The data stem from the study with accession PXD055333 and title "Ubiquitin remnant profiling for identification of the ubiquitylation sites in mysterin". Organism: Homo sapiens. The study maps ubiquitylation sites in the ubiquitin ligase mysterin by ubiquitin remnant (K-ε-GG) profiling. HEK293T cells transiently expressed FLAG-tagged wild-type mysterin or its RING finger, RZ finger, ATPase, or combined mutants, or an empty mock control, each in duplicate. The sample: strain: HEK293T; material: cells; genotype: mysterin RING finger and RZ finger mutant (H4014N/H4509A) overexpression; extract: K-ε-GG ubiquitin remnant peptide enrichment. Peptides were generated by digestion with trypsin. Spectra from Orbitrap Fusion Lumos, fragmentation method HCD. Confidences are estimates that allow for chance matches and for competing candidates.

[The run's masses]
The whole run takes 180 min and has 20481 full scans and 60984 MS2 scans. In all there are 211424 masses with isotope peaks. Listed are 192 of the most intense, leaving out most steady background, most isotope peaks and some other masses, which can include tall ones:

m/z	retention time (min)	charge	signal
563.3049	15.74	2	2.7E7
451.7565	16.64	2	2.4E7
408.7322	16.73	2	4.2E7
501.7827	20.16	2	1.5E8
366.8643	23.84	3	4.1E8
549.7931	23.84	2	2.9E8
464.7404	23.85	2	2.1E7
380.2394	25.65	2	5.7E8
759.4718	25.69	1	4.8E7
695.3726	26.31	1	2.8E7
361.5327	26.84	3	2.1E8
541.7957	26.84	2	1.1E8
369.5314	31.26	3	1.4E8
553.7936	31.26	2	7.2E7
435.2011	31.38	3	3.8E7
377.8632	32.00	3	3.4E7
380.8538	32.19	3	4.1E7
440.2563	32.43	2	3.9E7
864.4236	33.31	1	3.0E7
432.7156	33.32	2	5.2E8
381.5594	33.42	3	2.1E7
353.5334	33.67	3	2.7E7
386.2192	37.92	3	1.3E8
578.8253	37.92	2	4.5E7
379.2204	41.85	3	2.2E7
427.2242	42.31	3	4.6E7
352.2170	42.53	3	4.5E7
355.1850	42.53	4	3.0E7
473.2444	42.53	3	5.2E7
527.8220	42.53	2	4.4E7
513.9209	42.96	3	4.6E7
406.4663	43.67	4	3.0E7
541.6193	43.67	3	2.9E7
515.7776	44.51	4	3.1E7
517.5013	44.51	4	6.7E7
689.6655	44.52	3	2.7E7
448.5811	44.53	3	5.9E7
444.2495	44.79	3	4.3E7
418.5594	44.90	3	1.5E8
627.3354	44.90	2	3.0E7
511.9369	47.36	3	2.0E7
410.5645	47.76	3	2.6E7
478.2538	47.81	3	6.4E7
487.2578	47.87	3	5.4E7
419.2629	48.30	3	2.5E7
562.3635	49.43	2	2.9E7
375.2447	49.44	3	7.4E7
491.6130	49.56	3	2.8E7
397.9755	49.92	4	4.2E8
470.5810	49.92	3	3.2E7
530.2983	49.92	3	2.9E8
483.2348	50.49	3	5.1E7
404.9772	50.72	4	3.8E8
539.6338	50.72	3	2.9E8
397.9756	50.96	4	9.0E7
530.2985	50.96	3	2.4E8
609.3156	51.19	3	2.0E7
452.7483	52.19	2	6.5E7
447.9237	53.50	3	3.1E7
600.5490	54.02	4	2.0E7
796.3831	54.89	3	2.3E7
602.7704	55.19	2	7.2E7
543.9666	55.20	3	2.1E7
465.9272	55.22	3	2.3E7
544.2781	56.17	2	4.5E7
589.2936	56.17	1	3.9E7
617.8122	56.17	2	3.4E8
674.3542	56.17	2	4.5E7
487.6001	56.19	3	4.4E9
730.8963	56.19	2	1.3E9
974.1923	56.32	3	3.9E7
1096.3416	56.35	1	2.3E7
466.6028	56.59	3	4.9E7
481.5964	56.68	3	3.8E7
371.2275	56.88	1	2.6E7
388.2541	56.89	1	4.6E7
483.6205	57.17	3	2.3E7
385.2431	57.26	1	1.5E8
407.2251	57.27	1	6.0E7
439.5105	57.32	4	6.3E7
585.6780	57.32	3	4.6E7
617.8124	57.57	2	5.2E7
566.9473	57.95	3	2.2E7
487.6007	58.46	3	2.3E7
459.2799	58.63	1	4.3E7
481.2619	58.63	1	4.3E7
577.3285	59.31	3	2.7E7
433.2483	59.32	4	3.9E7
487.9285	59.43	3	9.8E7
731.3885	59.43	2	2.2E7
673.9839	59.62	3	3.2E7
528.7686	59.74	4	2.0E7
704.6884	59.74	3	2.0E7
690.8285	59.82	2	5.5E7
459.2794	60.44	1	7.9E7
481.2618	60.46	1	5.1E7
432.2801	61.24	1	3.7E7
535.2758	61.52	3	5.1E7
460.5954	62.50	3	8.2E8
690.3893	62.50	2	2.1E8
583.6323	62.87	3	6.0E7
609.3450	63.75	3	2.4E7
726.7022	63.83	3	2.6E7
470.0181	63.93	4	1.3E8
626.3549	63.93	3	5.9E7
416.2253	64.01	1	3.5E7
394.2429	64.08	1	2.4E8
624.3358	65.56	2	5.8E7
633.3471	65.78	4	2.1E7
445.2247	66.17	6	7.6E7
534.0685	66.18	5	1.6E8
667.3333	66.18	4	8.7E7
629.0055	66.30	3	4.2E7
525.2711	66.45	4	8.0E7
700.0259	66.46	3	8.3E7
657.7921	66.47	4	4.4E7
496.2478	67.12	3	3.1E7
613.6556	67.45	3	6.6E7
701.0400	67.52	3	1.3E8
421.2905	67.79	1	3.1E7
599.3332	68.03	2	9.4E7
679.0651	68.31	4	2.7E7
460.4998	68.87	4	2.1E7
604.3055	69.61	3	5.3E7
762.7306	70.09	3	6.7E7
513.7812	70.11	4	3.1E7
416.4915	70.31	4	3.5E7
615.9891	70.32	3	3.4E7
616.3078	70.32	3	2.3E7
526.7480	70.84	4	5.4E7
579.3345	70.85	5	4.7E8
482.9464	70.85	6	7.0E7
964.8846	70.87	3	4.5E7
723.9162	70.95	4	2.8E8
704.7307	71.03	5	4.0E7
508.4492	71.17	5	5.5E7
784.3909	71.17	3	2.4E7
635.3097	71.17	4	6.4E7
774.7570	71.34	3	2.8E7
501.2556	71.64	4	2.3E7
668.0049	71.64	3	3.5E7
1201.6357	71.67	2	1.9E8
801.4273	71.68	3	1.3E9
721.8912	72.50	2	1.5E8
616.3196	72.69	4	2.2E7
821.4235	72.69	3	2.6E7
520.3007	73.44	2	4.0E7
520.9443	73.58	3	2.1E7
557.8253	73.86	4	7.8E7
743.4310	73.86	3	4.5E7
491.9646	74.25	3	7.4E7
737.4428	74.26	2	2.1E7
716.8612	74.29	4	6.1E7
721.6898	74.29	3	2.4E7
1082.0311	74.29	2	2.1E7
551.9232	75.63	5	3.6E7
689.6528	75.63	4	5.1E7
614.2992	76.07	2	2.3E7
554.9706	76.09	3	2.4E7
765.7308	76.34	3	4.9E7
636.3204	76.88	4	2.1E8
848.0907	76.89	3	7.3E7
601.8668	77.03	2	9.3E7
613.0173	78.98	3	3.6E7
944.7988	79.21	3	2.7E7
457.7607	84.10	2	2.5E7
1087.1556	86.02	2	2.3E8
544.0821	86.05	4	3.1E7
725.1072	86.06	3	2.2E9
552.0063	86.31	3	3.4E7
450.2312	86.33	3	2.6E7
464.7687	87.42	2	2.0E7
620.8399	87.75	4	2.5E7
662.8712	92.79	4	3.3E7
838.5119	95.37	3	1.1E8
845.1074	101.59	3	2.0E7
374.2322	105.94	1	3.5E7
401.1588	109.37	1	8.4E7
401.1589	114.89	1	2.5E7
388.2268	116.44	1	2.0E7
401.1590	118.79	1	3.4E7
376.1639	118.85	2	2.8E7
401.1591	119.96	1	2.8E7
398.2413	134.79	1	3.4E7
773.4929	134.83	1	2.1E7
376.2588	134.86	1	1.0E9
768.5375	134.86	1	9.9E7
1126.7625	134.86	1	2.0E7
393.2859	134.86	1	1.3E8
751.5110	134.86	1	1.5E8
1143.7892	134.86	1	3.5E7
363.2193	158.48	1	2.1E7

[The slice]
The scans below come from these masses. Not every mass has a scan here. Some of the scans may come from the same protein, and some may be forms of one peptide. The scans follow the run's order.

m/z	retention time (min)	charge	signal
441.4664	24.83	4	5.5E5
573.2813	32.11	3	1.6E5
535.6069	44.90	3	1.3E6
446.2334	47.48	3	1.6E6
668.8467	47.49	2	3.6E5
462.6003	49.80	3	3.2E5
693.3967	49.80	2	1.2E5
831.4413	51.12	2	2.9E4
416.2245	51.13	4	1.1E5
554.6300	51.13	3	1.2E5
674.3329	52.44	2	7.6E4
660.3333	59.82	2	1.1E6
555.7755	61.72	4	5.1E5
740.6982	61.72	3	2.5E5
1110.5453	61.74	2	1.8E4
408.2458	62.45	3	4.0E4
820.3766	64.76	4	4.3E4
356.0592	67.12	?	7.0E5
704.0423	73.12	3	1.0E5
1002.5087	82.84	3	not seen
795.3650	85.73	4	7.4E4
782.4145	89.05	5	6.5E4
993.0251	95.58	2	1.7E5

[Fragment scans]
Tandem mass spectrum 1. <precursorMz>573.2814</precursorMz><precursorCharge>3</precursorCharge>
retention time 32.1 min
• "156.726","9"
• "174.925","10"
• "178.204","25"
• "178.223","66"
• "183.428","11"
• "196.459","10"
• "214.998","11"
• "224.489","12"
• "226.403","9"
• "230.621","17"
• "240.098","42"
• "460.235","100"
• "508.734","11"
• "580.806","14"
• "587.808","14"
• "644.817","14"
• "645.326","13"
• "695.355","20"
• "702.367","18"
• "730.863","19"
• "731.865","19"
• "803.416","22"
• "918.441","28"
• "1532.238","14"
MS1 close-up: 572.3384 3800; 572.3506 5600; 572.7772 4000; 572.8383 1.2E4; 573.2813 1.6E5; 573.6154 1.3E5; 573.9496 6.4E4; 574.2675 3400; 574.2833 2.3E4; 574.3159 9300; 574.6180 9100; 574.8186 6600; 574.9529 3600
Top hit: no reliable match

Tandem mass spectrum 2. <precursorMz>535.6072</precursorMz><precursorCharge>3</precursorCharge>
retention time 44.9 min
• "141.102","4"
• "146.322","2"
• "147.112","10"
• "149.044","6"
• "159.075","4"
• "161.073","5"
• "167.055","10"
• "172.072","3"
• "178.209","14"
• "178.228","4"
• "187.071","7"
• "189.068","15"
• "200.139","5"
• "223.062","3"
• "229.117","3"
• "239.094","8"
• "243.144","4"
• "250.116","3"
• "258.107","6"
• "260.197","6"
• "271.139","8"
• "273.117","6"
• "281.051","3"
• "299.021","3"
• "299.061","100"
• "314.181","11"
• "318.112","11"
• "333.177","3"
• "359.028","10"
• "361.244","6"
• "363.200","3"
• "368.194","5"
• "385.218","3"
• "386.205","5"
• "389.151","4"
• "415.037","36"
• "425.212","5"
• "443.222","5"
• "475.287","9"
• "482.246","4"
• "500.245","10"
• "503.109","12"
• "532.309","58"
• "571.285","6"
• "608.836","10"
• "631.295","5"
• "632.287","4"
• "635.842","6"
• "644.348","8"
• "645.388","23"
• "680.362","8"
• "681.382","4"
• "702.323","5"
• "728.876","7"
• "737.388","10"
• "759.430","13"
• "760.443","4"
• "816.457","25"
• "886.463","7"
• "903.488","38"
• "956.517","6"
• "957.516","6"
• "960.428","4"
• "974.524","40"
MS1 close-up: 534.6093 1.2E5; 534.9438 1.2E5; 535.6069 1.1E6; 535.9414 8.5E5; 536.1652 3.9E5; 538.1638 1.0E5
Top hit: MGEAK(gg)ASGNLGNTLK - high
Fragment matches:
• "141.102","4" "unassigned"
• "146.322","2" "unassigned"
• "147.112","10" "y1"
• "149.044","6" "unassigned"
• "159.075","4" "int. AS"
• "161.073","5" "a2"
• "167.055","10" "unassigned"
• "172.072","3" "int. GN"
• "178.209","14" "unassigned"
• "178.228","4" "unassigned"
• "187.071","7" "int. GE"
• "189.068","15" "b2"
• "200.139","5" "unassigned"
• "223.062","3" "unassigned"
• "229.117","3" "unassigned"
• "239.094","8" "unassigned"
• "243.144","4" "unassigned"
• "250.116","3" "unassigned"
• "258.107","6" "int. GEA"
• "260.197","6" "y2"
• "271.139","8" "unassigned"
• "273.117","6" "int. GNT"
• "281.051","3" "unassigned"
• "299.021","3" "unassigned"
• "299.061","100" "unassigned"
• "314.181","11" "int. AK(gg)"
• "318.112","11" "b3"
• "333.177","3" "unassigned"
• "359.028","10" "unassigned"
• "361.244","6" "y3"
• "363.200","3" "unassigned"
• "368.194","5" "unassigned"
• "385.218","3" "int. AK(gg)A"
• "386.205","5" "int. LGNT"
• "389.151","4" "b4"
• "415.037","36" "unassigned"
• "425.212","5" "int. EAK(gg)-H2O"
• "443.222","5" "int. EAK(gg)"
• "475.287","9" "y4"
• "482.246","4" "unassigned"
• "500.245","10" "int. GEAK(gg)"
• "503.109","12" "unassigned"
• "532.309","58" "y5"
• "571.285","6" "unassigned"
• "608.836","10" "y11^2"
• "631.295","5" "unassigned"
• "632.287","4" "unassigned"
• "635.842","6" "y12-NH3^2"
• "644.348","8" "y12^2"
• "645.388","23" "y6"
• "680.362","8" "unassigned"
• "681.382","4" "unassigned"
• "702.323","5" "b6"
• "728.876","7" "y14-NH3^2"
• "737.388","10" "y14^2"
• "759.430","13" "y7"
• "760.443","4" "unassigned"
• "816.457","25" "y8"
• "886.463","7" "y9-NH3"
• "903.488","38" "y9"
• "956.517","6" "y10-H2O"
• "957.516","6" "y10-H2O+i"
• "960.428","4" "b9"
• "974.524","40" "y10"

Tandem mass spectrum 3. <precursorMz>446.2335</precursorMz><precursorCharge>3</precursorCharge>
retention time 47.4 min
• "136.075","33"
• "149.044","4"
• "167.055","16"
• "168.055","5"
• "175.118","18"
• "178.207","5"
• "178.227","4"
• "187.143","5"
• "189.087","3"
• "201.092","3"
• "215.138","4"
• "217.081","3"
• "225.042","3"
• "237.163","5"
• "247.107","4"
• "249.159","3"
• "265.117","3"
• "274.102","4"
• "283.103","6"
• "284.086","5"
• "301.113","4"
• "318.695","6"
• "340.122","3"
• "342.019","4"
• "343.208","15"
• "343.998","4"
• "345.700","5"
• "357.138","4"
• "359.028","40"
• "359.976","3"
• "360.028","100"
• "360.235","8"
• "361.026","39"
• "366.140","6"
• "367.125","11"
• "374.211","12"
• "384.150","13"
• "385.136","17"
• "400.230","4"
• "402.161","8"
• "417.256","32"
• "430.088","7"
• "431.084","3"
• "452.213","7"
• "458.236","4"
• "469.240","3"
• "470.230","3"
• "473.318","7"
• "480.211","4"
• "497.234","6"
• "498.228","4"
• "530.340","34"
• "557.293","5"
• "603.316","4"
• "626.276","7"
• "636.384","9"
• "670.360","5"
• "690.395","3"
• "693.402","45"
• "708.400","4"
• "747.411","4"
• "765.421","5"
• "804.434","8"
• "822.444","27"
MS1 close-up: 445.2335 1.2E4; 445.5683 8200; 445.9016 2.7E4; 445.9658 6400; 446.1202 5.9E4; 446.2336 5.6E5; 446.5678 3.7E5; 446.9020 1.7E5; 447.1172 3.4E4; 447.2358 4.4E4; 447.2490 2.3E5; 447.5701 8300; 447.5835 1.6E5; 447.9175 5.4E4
Top hit: QGDTIEYLK(gg)R - high
Fragment matches:
• "136.075","33" "immonium Y"
• "149.044","4" "unassigned"
• "167.055","16" "unassigned"
• "168.055","5" "unassigned"
• "175.118","18" "y1"
• "178.207","5" "unassigned"
• "178.227","4" "unassigned"
• "187.143","5" "unassigned"
• "189.087","3" "unassigned"
• "201.092","3" "unassigned"
• "215.138","4" "unassigned"
• "217.081","3" "unassigned"
• "225.042","3" "unassigned"
• "237.163","5" "unassigned"
• "247.107","4" "unassigned"
• "249.159","3" "unassigned"
• "265.117","3" "unassigned"
• "274.102","4" "int. GDT"
• "283.103","6" "b3-H2O"
• "284.086","5" "b3-NH3"
• "301.113","4" "b3"
• "318.695","6" "unassigned"
• "340.122","3" "unassigned"
• "342.019","4" "unassigned"
• "343.208","15" "unassigned"
• "343.998","4" "unassigned"
• "345.700","5" "unassigned"
• "357.138","4" "unassigned"
• "359.028","40" "unassigned"
• "359.976","3" "unassigned"
• "360.028","100" "unassigned"
• "360.235","8" "unassigned"
• "361.026","39" "unassigned"
• "366.140","6" "unassigned"
• "367.125","11" "unassigned"
• "374.211","12" "unassigned"
• "384.150","13" "b4-H2O"
• "385.136","17" "b4-NH3"
• "400.230","4" "y2-NH3"
• "402.161","8" "b4"
• "417.256","32" "y2"
• "430.088","7" "unassigned"
• "431.084","3" "unassigned"
• "452.213","7" "unassigned"
• "458.236","4" "unassigned"
• "469.240","3" "unassigned"
• "470.230","3" "unassigned"
• "473.318","7" "unassigned"
• "480.211","4" "unassigned"
• "497.234","6" "b5-H2O"
• "498.228","4" "unassigned"
• "530.340","34" "y3"
• "557.293","5" "unassigned"
• "603.316","4" "unassigned"
• "626.276","7" "b6-H2O"
• "636.384","9" "unassigned"
• "670.360","5" "unassigned"
• "690.395","3" "unassigned"
• "693.402","45" "y4"
• "708.400","4" "unassigned"
• "747.411","4" "unassigned"
• "765.421","5" "unassigned"
• "804.434","8" "y5-H2O"
• "822.444","27" "y5"

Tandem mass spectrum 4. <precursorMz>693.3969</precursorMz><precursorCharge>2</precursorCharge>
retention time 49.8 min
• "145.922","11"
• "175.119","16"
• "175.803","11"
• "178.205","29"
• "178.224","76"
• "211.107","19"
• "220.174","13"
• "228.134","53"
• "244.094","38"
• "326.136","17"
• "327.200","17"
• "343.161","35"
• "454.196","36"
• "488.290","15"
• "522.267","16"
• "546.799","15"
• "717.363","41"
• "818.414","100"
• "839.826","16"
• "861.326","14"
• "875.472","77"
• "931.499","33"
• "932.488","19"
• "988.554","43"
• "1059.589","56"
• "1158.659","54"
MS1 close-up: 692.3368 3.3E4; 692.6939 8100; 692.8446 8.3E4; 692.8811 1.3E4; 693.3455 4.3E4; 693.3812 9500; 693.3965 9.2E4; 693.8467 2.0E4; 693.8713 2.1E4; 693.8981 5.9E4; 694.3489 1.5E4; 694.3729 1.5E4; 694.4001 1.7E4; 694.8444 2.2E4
Top hit: VQVALGNISSK(gg)R - fairly high
Fragment matches:
• "145.922","11" "unassigned"
• "175.119","16" "y1"
• "175.803","11" "unassigned"
• "178.205","29" "unassigned"
• "178.224","76" "unassigned"
• "211.107","19" "b2-NH3"
• "220.174","13" "unassigned"
• "228.134","53" "b2"
• "244.094","38" "unassigned"
• "326.136","17" "unassigned"
• "327.200","17" "b3"
• "343.161","35" "unassigned"
• "454.196","36" "unassigned"
• "488.290","15" "unassigned"
• "522.267","16" "unassigned"
• "546.799","15" "unassigned"
• "717.363","41" "unassigned"
• "818.414","100" "unassigned"
• "839.826","16" "unassigned"
• "861.326","14" "unassigned"
• "875.472","77" "y7"
• "931.499","33" "unassigned"
• "932.488","19" "unassigned"
• "988.554","43" "y8"
• "1059.589","56" "y9"
• "1158.659","54" "y10"

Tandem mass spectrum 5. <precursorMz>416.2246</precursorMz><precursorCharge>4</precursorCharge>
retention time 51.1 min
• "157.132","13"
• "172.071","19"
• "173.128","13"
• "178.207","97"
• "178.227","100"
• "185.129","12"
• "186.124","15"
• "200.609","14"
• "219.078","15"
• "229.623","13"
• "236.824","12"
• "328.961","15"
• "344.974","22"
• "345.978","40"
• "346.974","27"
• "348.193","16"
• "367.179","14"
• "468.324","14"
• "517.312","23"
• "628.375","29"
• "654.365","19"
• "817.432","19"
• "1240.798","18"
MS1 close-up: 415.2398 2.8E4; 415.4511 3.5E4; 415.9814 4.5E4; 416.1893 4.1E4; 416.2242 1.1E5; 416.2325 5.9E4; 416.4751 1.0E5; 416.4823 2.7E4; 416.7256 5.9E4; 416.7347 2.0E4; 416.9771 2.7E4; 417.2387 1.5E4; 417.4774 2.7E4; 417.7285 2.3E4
Top hit: ALYNIGNVYHAK(gg)GK - fairly high or ALYNLGNVYHAK(gg)GK - very low
Mass alone cannot separate the I and L versions.
Fragment matches (best match):
• "157.132","13" "a2"
• "172.071","19" "unassigned"
• "173.128","13" "unassigned"
• "178.207","97" "unassigned"
• "178.227","100" "unassigned"
• "185.129","12" "b2"
• "186.124","15" "y2-H2O"
• "200.609","14" "unassigned"
• "219.078","15" "unassigned"
• "229.623","13" "unassigned"
• "236.824","12" "unassigned"
• "328.961","15" "unassigned"
• "344.974","22" "unassigned"
• "345.978","40" "unassigned"
• "346.974","27" "unassigned"
• "348.193","16" "b3"
• "367.179","14" "unassigned"
• "468.324","14" "unassigned"
• "517.312","23" "y4"
• "628.375","29" "unassigned"
• "654.365","19" "y5"
• "817.432","19" "y6"
• "1240.798","18" "unassigned"

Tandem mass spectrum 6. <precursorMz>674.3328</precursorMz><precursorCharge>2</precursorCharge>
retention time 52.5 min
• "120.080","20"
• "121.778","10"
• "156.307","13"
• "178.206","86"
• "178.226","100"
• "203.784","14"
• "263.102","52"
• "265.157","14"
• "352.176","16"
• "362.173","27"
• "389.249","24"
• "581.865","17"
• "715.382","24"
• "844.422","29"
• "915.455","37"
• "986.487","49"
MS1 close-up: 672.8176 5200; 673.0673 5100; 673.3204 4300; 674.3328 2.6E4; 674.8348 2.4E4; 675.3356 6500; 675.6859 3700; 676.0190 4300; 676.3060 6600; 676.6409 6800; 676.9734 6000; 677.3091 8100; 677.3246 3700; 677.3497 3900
Top hit: FDVAAEYYK(gg)K - medium or FDVAAEYYKK(gg) - very low
The doubt is over which residue is modified.
Fragment matches (best match):
• "120.080","20" "immonium F"
• "121.778","10" "unassigned"
• "156.307","13" "unassigned"
• "178.206","86" "unassigned"
• "178.226","100" "unassigned"
• "203.784","14" "unassigned"
• "263.102","52" "b2"
• "265.157","14" "unassigned"
• "352.176","16" "unassigned"
• "362.173","27" "b3"
• "389.249","24" "y2"
• "581.865","17" "unassigned"
• "715.382","24" "y4"
• "844.422","29" "y5"
• "915.455","37" "y6"
• "986.487","49" "y7"

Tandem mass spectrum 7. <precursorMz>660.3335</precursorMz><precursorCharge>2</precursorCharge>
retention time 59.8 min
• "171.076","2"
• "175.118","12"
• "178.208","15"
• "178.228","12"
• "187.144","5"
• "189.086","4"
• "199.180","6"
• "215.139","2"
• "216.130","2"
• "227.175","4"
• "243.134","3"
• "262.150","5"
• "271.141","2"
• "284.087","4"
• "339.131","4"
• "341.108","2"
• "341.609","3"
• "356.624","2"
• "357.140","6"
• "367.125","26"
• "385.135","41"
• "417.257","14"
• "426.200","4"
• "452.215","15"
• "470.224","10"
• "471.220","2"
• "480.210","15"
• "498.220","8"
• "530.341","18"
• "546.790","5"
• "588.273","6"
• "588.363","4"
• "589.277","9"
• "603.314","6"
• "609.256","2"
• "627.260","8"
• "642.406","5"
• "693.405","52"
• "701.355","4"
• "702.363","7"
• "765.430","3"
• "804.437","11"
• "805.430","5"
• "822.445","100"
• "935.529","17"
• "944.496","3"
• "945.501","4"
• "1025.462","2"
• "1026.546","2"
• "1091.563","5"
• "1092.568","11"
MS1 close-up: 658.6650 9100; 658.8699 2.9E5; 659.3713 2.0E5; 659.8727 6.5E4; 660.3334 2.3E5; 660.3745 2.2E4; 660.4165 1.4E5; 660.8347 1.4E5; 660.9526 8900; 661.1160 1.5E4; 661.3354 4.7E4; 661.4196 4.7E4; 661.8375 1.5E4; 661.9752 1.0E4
Against scan 3, the neutral mass is about 17.03 Da lighter. Recurring here: that scan's y1, y2, y3, y4 and y5. Shifted by that mass: scan 3's b3 to 284.087, b4 to 385.135.
Top hit: (pyro)-QGDTIEYLK(gg)R - high
Fragment matches:
• "171.076","2" "unassigned"
• "175.118","12" "y1"
• "178.208","15" "unassigned"
• "178.228","12" "unassigned"
• "187.144","5" "int. TI-CO"
• "189.086","4" "unassigned"
• "199.180","6" "unassigned"
• "215.139","2" "int. TI"
• "216.130","2" "unassigned"
• "227.175","4" "unassigned"
• "243.134","3" "int. IE"
• "262.150","5" "unassigned"
• "271.141","2" "unassigned"
• "284.087","4" "b3"
• "339.131","4" "unassigned"
• "341.108","2" "unassigned"
• "341.609","3" "unassigned"
• "356.624","2" "unassigned"
• "357.140","6" "a4"
• "367.125","26" "b4-H2O"
• "385.135","41" "b4"
• "417.257","14" "y2"
• "426.200","4" "unassigned"
• "452.215","15" "unassigned"
• "470.224","10" "a5"
• "471.220","2" "unassigned"
• "480.210","15" "b5-H2O"
• "498.220","8" "b5"
• "530.341","18" "y3"
• "546.790","5" "unassigned"
• "588.273","6" "unassigned"
• "588.363","4" "unassigned"
• "589.277","9" "unassigned"
• "603.314","6" "unassigned"
• "609.256","2" "b6-H2O"
• "627.260","8" "b6"
• "642.406","5" "unassigned"
• "693.405","52" "y4"
• "701.355","4" "unassigned"
• "702.363","7" "unassigned"
• "765.430","3" "unassigned"
• "804.437","11" "y5-H2O"
• "805.430","5" "unassigned"
• "822.445","100" "y5"
• "935.529","17" "y6"
• "944.496","3" "unassigned"
• "945.501","4" "unassigned"
• "1025.462","2" "unassigned"
• "1026.546","2" "unassigned"
• "1091.563","5" "unassigned"
• "1092.568","11" "unassigned"

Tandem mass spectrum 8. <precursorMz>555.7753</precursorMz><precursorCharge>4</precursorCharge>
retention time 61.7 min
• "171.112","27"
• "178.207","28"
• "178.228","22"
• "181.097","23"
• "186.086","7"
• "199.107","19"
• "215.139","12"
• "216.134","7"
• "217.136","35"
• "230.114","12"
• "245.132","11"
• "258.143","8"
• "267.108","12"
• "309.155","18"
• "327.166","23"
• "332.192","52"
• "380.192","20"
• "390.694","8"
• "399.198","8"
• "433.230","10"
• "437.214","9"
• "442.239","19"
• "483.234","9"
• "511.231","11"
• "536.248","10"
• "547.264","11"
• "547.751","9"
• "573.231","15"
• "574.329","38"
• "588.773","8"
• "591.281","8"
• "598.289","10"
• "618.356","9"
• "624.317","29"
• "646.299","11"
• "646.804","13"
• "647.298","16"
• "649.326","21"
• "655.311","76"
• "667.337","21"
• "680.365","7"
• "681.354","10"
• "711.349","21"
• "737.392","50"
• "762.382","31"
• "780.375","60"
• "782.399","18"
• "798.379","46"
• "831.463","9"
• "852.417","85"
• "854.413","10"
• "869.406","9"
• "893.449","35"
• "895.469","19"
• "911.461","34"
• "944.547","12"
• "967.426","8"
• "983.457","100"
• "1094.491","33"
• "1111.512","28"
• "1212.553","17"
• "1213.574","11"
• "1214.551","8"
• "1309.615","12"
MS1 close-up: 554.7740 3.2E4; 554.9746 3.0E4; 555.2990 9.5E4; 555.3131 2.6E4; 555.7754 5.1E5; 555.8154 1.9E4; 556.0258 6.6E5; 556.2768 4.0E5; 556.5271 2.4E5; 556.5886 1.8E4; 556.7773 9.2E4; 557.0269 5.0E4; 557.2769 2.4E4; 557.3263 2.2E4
Top hit: MLEHLSSLPTQMDYK(gg)GQK - high
Fragment matches:
• "171.112","27" "int. PT-CO"
• "178.207","28" "unassigned"
• "178.228","22" "unassigned"
• "181.097","23" "int. PT-H2O"
• "186.086","7" "int. GQ"
• "199.107","19" "int. PT"
• "215.139","12" "unassigned"
• "216.134","7" "unassigned"
• "217.136","35" "a2"
• "230.114","12" "int. TQ"
• "245.132","11" "b2"
• "258.143","8" "y2-NH3"
• "267.108","12" "int. EH"
• "309.155","18" "int. PTQ-H2O"
• "327.166","23" "int. PTQ"
• "332.192","52" "y3"
• "380.192","20" "int. LEH"
• "390.694","8" "unassigned"
• "399.198","8" "unassigned"
• "433.230","10" "unassigned"
• "437.214","9" "y10^3"
• "442.239","19" "unassigned"
• "483.234","9" "a4"
• "511.231","11" "b4"
• "536.248","10" "unassigned"
• "547.264","11" "unassigned"
• "547.751","9" "y8-NH3^2"
• "573.231","15" "int. PTQMD"
• "574.329","38" "y4"
• "588.773","8" "unassigned"
• "591.281","8" "unassigned"
• "598.289","10" "unassigned"
• "618.356","9" "unassigned"
• "624.317","29" "b5"
• "646.299","11" "unassigned"
• "646.804","13" "y10-NH3^2"
• "647.298","16" "unassigned"
• "649.326","21" "unassigned"
• "655.311","76" "y10^2"
• "667.337","21" "unassigned"
• "680.365","7" "unassigned"
• "681.354","10" "unassigned"
• "711.349","21" "b6"
• "737.392","50" "y5"
• "762.382","31" "unassigned"
• "780.375","60" "b7-H2O"
• "782.399","18" "unassigned"
• "798.379","46" "b7"
• "831.463","9" "unassigned"
• "852.417","85" "y6"
• "854.413","10" "unassigned"
• "869.406","9" "unassigned"
• "893.449","35" "b8-H2O"
• "895.469","19" "unassigned"
• "911.461","34" "b8"
• "944.547","12" "unassigned"
• "967.426","8" "unassigned"
• "983.457","100" "y7"
• "1094.491","33" "y8-NH3"
• "1111.512","28" "y8"
• "1212.553","17" "y9"
• "1213.574","11" "unassigned"
• "1214.551","8" "unassigned"
• "1309.615","12" "y10"

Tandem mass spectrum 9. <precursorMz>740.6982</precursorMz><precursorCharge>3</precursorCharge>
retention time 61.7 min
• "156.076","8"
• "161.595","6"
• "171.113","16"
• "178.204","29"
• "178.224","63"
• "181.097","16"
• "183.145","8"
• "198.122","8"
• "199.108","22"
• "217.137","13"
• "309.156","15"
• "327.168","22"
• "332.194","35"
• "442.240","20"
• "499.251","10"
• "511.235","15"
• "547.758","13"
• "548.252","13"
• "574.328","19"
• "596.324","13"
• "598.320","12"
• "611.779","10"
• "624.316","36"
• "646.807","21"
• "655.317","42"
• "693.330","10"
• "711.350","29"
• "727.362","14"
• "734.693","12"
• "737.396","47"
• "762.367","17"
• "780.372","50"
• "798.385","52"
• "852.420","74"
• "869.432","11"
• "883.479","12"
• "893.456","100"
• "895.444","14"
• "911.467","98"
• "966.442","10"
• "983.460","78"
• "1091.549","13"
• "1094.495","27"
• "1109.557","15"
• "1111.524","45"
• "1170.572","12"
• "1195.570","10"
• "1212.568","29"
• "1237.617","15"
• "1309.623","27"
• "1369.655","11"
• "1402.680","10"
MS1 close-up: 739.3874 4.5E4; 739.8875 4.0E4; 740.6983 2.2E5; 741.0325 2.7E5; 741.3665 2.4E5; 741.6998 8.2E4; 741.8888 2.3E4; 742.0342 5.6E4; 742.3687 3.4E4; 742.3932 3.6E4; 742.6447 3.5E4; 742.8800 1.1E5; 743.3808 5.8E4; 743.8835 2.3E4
The same neutral mass as scan 8, in a different charge state and at about the same time. The peaks in common include scan 8's y4, y5, y6, y7, y8, y9, y10 and y10^2.
Top hit: MLEHLSSLPTQMDYK(gg)GQK - high
Fragment matches:
• "156.076","8" "unassigned"
• "161.595","6" "unassigned"
• "171.113","16" "int. PT-CO"
• "178.204","29" "unassigned"
• "178.224","63" "unassigned"
• "181.097","16" "int. PT-H2O"
• "183.145","8" "unassigned"
• "198.122","8" "unassigned"
• "199.108","22" "int. PT"
• "217.137","13" "a2"
• "309.156","15" "int. PTQ-H2O"
• "327.168","22" "int. PTQ"
• "332.194","35" "y3"
• "442.240","20" "unassigned"
• "499.251","10" "unassigned"
• "511.235","15" "b4"
• "547.758","13" "y8-NH3^2"
• "548.252","13" "unassigned"
• "574.328","19" "y4"
• "596.324","13" "a5"
• "598.320","12" "unassigned"
• "611.779","10" "unassigned"
• "624.316","36" "b5"
• "646.807","21" "y10-NH3^2"
• "655.317","42" "y10^2"
• "693.330","10" "b6-H2O"
• "711.350","29" "b6"
• "727.362","14" "unassigned"
• "734.693","12" "precursor-H2O^3"
• "737.396","47" "y5"
• "762.367","17" "unassigned"
• "780.372","50" "b7-H2O"
• "798.385","52" "b7"
• "852.420","74" "y6"
• "869.432","11" "unassigned"
• "883.479","12" "unassigned"
• "893.456","100" "b8-H2O"
• "895.444","14" "unassigned"
• "911.467","98" "b8"
• "966.442","10" "y7-NH3"
• "983.460","78" "y7"
• "1091.549","13" "b10-H2O"
• "1094.495","27" "y8-NH3"
• "1109.557","15" "b10"
• "1111.524","45" "y8"
• "1170.572","12" "unassigned"
• "1195.570","10" "unassigned"
• "1212.568","29" "y9"
• "1237.617","15" "b11"
• "1309.623","27" "y10"
• "1369.655","11" "unassigned"
• "1402.680","10" "unassigned"

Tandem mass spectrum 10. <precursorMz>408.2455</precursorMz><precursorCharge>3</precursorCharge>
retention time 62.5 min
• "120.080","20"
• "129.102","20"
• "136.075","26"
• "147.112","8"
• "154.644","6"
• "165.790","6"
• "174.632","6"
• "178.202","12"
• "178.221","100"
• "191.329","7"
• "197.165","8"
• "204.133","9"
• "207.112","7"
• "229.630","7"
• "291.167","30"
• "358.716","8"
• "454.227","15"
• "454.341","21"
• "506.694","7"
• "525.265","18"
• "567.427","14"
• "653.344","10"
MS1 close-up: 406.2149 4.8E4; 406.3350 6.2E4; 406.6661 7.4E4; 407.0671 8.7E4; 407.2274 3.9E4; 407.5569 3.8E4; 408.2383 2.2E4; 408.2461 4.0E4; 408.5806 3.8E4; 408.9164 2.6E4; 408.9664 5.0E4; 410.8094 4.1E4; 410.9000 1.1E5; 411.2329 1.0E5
Top hit: KIVLLMAYSGK - high
Fragment matches:
• "120.080","20" "unassigned"
• "129.102","20" "y1-H2O"
• "136.075","26" "immonium Y"
• "147.112","8" "y1"
• "154.644","6" "unassigned"
• "165.790","6" "unassigned"
• "174.632","6" "unassigned"
• "178.202","12" "unassigned"
• "178.221","100" "unassigned"
• "191.329","7" "unassigned"
• "197.165","8" "unassigned"
• "204.133","9" "y2"
• "207.112","7" "unassigned"
• "229.630","7" "unassigned"
• "291.167","30" "y3"
• "358.716","8" "unassigned"
• "454.227","15" "y4"
• "454.341","21" "b4"
• "506.694","7" "unassigned"
• "525.265","18" "y5"
• "567.427","14" "b5"
• "653.344","10" "unassigned"

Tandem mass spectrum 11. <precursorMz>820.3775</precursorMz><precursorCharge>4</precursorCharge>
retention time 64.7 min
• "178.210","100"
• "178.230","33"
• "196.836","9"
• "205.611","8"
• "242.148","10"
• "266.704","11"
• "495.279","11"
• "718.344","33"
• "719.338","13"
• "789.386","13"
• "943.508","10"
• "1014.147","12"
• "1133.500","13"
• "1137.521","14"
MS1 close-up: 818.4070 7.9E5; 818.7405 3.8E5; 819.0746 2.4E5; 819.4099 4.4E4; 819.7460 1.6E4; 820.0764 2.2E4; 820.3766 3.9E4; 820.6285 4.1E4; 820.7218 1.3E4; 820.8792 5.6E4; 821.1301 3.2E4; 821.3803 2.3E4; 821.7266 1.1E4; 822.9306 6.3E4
Top hit: LQNGDLDHMIPQHC(cam)SSELDGK(gg)APMVDEK - low
Fragment matches:
• "178.210","100" "unassigned"
• "178.230","33" "unassigned"
• "196.836","9" "unassigned"
• "205.611","8" "unassigned"
• "242.148","10" "b2"
• "266.704","11" "unassigned"
• "495.279","11" "unassigned"
• "718.344","33" "y6"
• "719.338","13" "unassigned"
• "789.386","13" "y7"
• "943.508","10" "unassigned"
• "1014.147","12" "unassigned"
• "1133.500","13" "unassigned"
• "1137.521","14" "b10"

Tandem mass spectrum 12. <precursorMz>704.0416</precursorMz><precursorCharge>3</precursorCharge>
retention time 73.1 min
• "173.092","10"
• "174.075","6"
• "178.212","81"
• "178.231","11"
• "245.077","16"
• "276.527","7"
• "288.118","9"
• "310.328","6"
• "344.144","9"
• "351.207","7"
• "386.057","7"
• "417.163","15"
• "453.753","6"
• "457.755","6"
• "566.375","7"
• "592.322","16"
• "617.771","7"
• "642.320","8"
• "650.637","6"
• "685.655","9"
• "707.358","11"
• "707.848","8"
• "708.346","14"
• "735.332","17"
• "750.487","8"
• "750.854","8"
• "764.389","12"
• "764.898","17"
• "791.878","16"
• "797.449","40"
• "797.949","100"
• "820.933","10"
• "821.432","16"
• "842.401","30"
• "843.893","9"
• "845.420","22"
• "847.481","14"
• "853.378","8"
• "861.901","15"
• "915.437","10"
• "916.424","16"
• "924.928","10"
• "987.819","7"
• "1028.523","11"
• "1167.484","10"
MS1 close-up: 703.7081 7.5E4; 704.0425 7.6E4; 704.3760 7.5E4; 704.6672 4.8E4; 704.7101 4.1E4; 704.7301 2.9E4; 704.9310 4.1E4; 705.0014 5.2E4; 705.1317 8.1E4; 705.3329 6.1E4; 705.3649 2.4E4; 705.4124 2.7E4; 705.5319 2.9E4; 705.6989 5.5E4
Top hit: unknown

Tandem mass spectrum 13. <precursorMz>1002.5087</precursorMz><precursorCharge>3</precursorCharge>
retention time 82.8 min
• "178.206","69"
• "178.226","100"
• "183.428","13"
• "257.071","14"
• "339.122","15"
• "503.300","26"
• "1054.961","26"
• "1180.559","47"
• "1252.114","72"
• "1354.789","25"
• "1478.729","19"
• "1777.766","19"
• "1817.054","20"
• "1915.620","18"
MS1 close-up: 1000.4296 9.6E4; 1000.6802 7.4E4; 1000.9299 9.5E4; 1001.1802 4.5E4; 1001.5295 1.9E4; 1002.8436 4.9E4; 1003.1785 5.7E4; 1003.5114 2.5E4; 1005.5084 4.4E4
Top hit: FIK(gg)PLSNAYHELAQVYSTNNPSELR - low
Fragment matches:
• "178.206","69" "unassigned"
• "178.226","100" "unassigned"
• "183.428","13" "unassigned"
• "257.071","14" "unassigned"
• "339.122","15" "unassigned"
• "503.300","26" "b3"
• "1054.961","26" "unassigned"
• "1180.559","47" "y10"
• "1252.114","72" "y22^2"
• "1354.789","25" "unassigned"
• "1478.729","19" "y13"
• "1777.766","19" "unassigned"
• "1817.054","20" "unassigned"
• "1915.620","18" "unassigned"

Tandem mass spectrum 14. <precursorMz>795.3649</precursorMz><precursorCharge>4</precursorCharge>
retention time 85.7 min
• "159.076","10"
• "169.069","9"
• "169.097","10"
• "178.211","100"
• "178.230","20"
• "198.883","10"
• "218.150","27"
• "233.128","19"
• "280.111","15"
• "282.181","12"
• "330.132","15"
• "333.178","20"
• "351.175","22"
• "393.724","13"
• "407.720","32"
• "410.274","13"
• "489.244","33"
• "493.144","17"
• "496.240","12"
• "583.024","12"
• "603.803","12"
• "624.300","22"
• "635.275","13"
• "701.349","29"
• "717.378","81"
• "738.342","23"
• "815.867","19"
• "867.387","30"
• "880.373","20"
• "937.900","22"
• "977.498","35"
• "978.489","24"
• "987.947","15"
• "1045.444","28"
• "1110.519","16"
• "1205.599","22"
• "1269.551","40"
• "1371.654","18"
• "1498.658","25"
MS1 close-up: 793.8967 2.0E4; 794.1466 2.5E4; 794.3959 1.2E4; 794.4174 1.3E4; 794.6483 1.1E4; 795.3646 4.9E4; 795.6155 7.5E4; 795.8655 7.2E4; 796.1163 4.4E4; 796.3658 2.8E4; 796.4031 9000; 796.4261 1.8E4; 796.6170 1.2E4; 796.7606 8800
Top hit: C(cam)FKPALPYLDVDMMDIC(cam)K(gg)ENGAYDAK - high
Fragment matches:
• "159.076","10" "unassigned"
• "169.069","9" "unassigned"
• "169.097","10" "int. PA"
• "178.211","100" "unassigned"
• "178.230","20" "unassigned"
• "198.883","10" "unassigned"
• "218.150","27" "y2"
• "233.128","19" "unassigned"
• "280.111","15" "a2"
• "282.181","12" "int. PAL"
• "330.132","15" "int. DVD"
• "333.178","20" "y3"
• "351.175","22" "unassigned"
• "393.724","13" "unassigned"
• "407.720","32" "b7^2"
• "410.274","13" "int. KPAL"
• "489.244","33" "b8^2"
• "493.144","17" "int. DMMD"
• "496.240","12" "y4"
• "583.024","12" "unassigned"
• "603.803","12" "unassigned"
• "624.300","22" "y6"
• "635.275","13" "y10^2"
• "701.349","29" "b12-H2O^2"
• "717.378","81" "b6"
• "738.342","23" "y7"
• "815.867","19" "unassigned"
• "867.387","30" "y8"
• "880.373","20" "y14^2"
• "937.900","22" "y15^2"
• "977.498","35" "b8"
• "978.489","24" "unassigned"
• "987.947","15" "unassigned"
• "1045.444","28" "unassigned"
• "1110.519","16" "unassigned"
• "1205.599","22" "b10"
• "1269.551","40" "y10"
• "1371.654","18" "unassigned"
• "1498.658","25" "unassigned"

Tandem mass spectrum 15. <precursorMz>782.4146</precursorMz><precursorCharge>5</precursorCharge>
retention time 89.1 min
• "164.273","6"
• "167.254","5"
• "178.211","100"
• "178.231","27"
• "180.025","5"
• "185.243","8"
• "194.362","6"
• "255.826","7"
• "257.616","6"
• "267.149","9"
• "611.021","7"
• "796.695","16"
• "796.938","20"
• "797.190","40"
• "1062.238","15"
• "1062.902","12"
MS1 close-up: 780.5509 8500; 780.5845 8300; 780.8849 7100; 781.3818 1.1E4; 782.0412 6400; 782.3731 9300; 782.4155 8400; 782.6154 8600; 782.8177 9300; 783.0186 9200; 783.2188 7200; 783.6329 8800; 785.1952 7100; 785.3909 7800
Top hit: none found

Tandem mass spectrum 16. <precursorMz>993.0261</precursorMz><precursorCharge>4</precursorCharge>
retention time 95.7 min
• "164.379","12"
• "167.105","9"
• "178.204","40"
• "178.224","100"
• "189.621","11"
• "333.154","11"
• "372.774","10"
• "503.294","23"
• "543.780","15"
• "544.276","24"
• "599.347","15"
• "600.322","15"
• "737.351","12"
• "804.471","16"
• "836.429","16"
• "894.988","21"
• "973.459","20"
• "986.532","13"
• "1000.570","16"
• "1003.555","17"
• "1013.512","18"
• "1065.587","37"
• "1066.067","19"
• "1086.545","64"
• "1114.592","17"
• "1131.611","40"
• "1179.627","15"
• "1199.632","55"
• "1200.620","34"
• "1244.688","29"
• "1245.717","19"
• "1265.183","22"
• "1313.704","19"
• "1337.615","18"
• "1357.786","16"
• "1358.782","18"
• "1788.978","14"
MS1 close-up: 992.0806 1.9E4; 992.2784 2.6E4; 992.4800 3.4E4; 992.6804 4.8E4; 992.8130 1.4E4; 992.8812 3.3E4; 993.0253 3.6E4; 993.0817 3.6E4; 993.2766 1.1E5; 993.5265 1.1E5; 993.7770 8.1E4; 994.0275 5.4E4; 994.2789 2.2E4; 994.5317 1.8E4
Top hit: unknown

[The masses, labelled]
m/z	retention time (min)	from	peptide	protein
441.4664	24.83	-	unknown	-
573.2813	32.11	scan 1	unknown	-
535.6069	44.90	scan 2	MGEAK(gg)ASGNLGNTLK	GPSM1
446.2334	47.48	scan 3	QGDTIEYLK(gg)R	TMEM192
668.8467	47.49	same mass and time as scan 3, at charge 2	QGDTIEYLK(gg)R	TMEM192
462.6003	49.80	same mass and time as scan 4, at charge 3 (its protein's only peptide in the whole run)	VQVALGNISSK(gg)R	DCTN3 (rests on one peptide)
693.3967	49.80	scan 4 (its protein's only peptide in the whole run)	VQVALGNISSK(gg)R	DCTN3 (rests on one peptide)
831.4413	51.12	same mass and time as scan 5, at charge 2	ALYNIGNVYHAK(gg)GK	GPSM1 (or a close relative)
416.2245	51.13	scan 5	ALYNIGNVYHAK(gg)GK	GPSM1 (or a close relative)
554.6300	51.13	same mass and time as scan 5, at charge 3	ALYNIGNVYHAK(gg)GK	GPSM1 (or a close relative)
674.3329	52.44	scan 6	FDVAAEYYK(gg)K (site uncertain)	GPSM1
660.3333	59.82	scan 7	(pyro)-QGDTIEYLK(gg)R	TMEM192
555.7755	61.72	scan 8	MLEHLSSLPTQMDYK(gg)GQK	SPCS1
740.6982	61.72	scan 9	MLEHLSSLPTQMDYK(gg)GQK	SPCS1
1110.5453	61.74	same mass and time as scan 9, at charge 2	MLEHLSSLPTQMDYK(gg)GQK	SPCS1
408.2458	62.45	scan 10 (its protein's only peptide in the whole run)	KIVLLMAYSGK	PUS1 (rests on one peptide)
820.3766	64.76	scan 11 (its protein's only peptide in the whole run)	LQNGDLDHMIPQHC(cam)SSELDGK(gg)APMVDEK (uncertain)	SLC39A14, if the peptide is right (rests on one peptide)
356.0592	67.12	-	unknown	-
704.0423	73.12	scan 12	unknown	-
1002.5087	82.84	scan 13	FIK(gg)PLSNAYHELAQVYSTNNPSELR (uncertain)	COPS3, if the peptide is right
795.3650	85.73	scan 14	C(cam)FKPALPYLDVDMMDIC(cam)K(gg)ENGAYDAK	COPS3
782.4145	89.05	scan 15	unknown	-
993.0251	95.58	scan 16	unknown	-

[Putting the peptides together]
- Scans 2, 5 and 6: 3 peptides of G-protein-signaling modulator 1 (GPSM1, Q86YR5). These scans cover residues 103-117, 148-161 and 265-274 of its 675 residues. 1 of the peptides could also come from a close relative.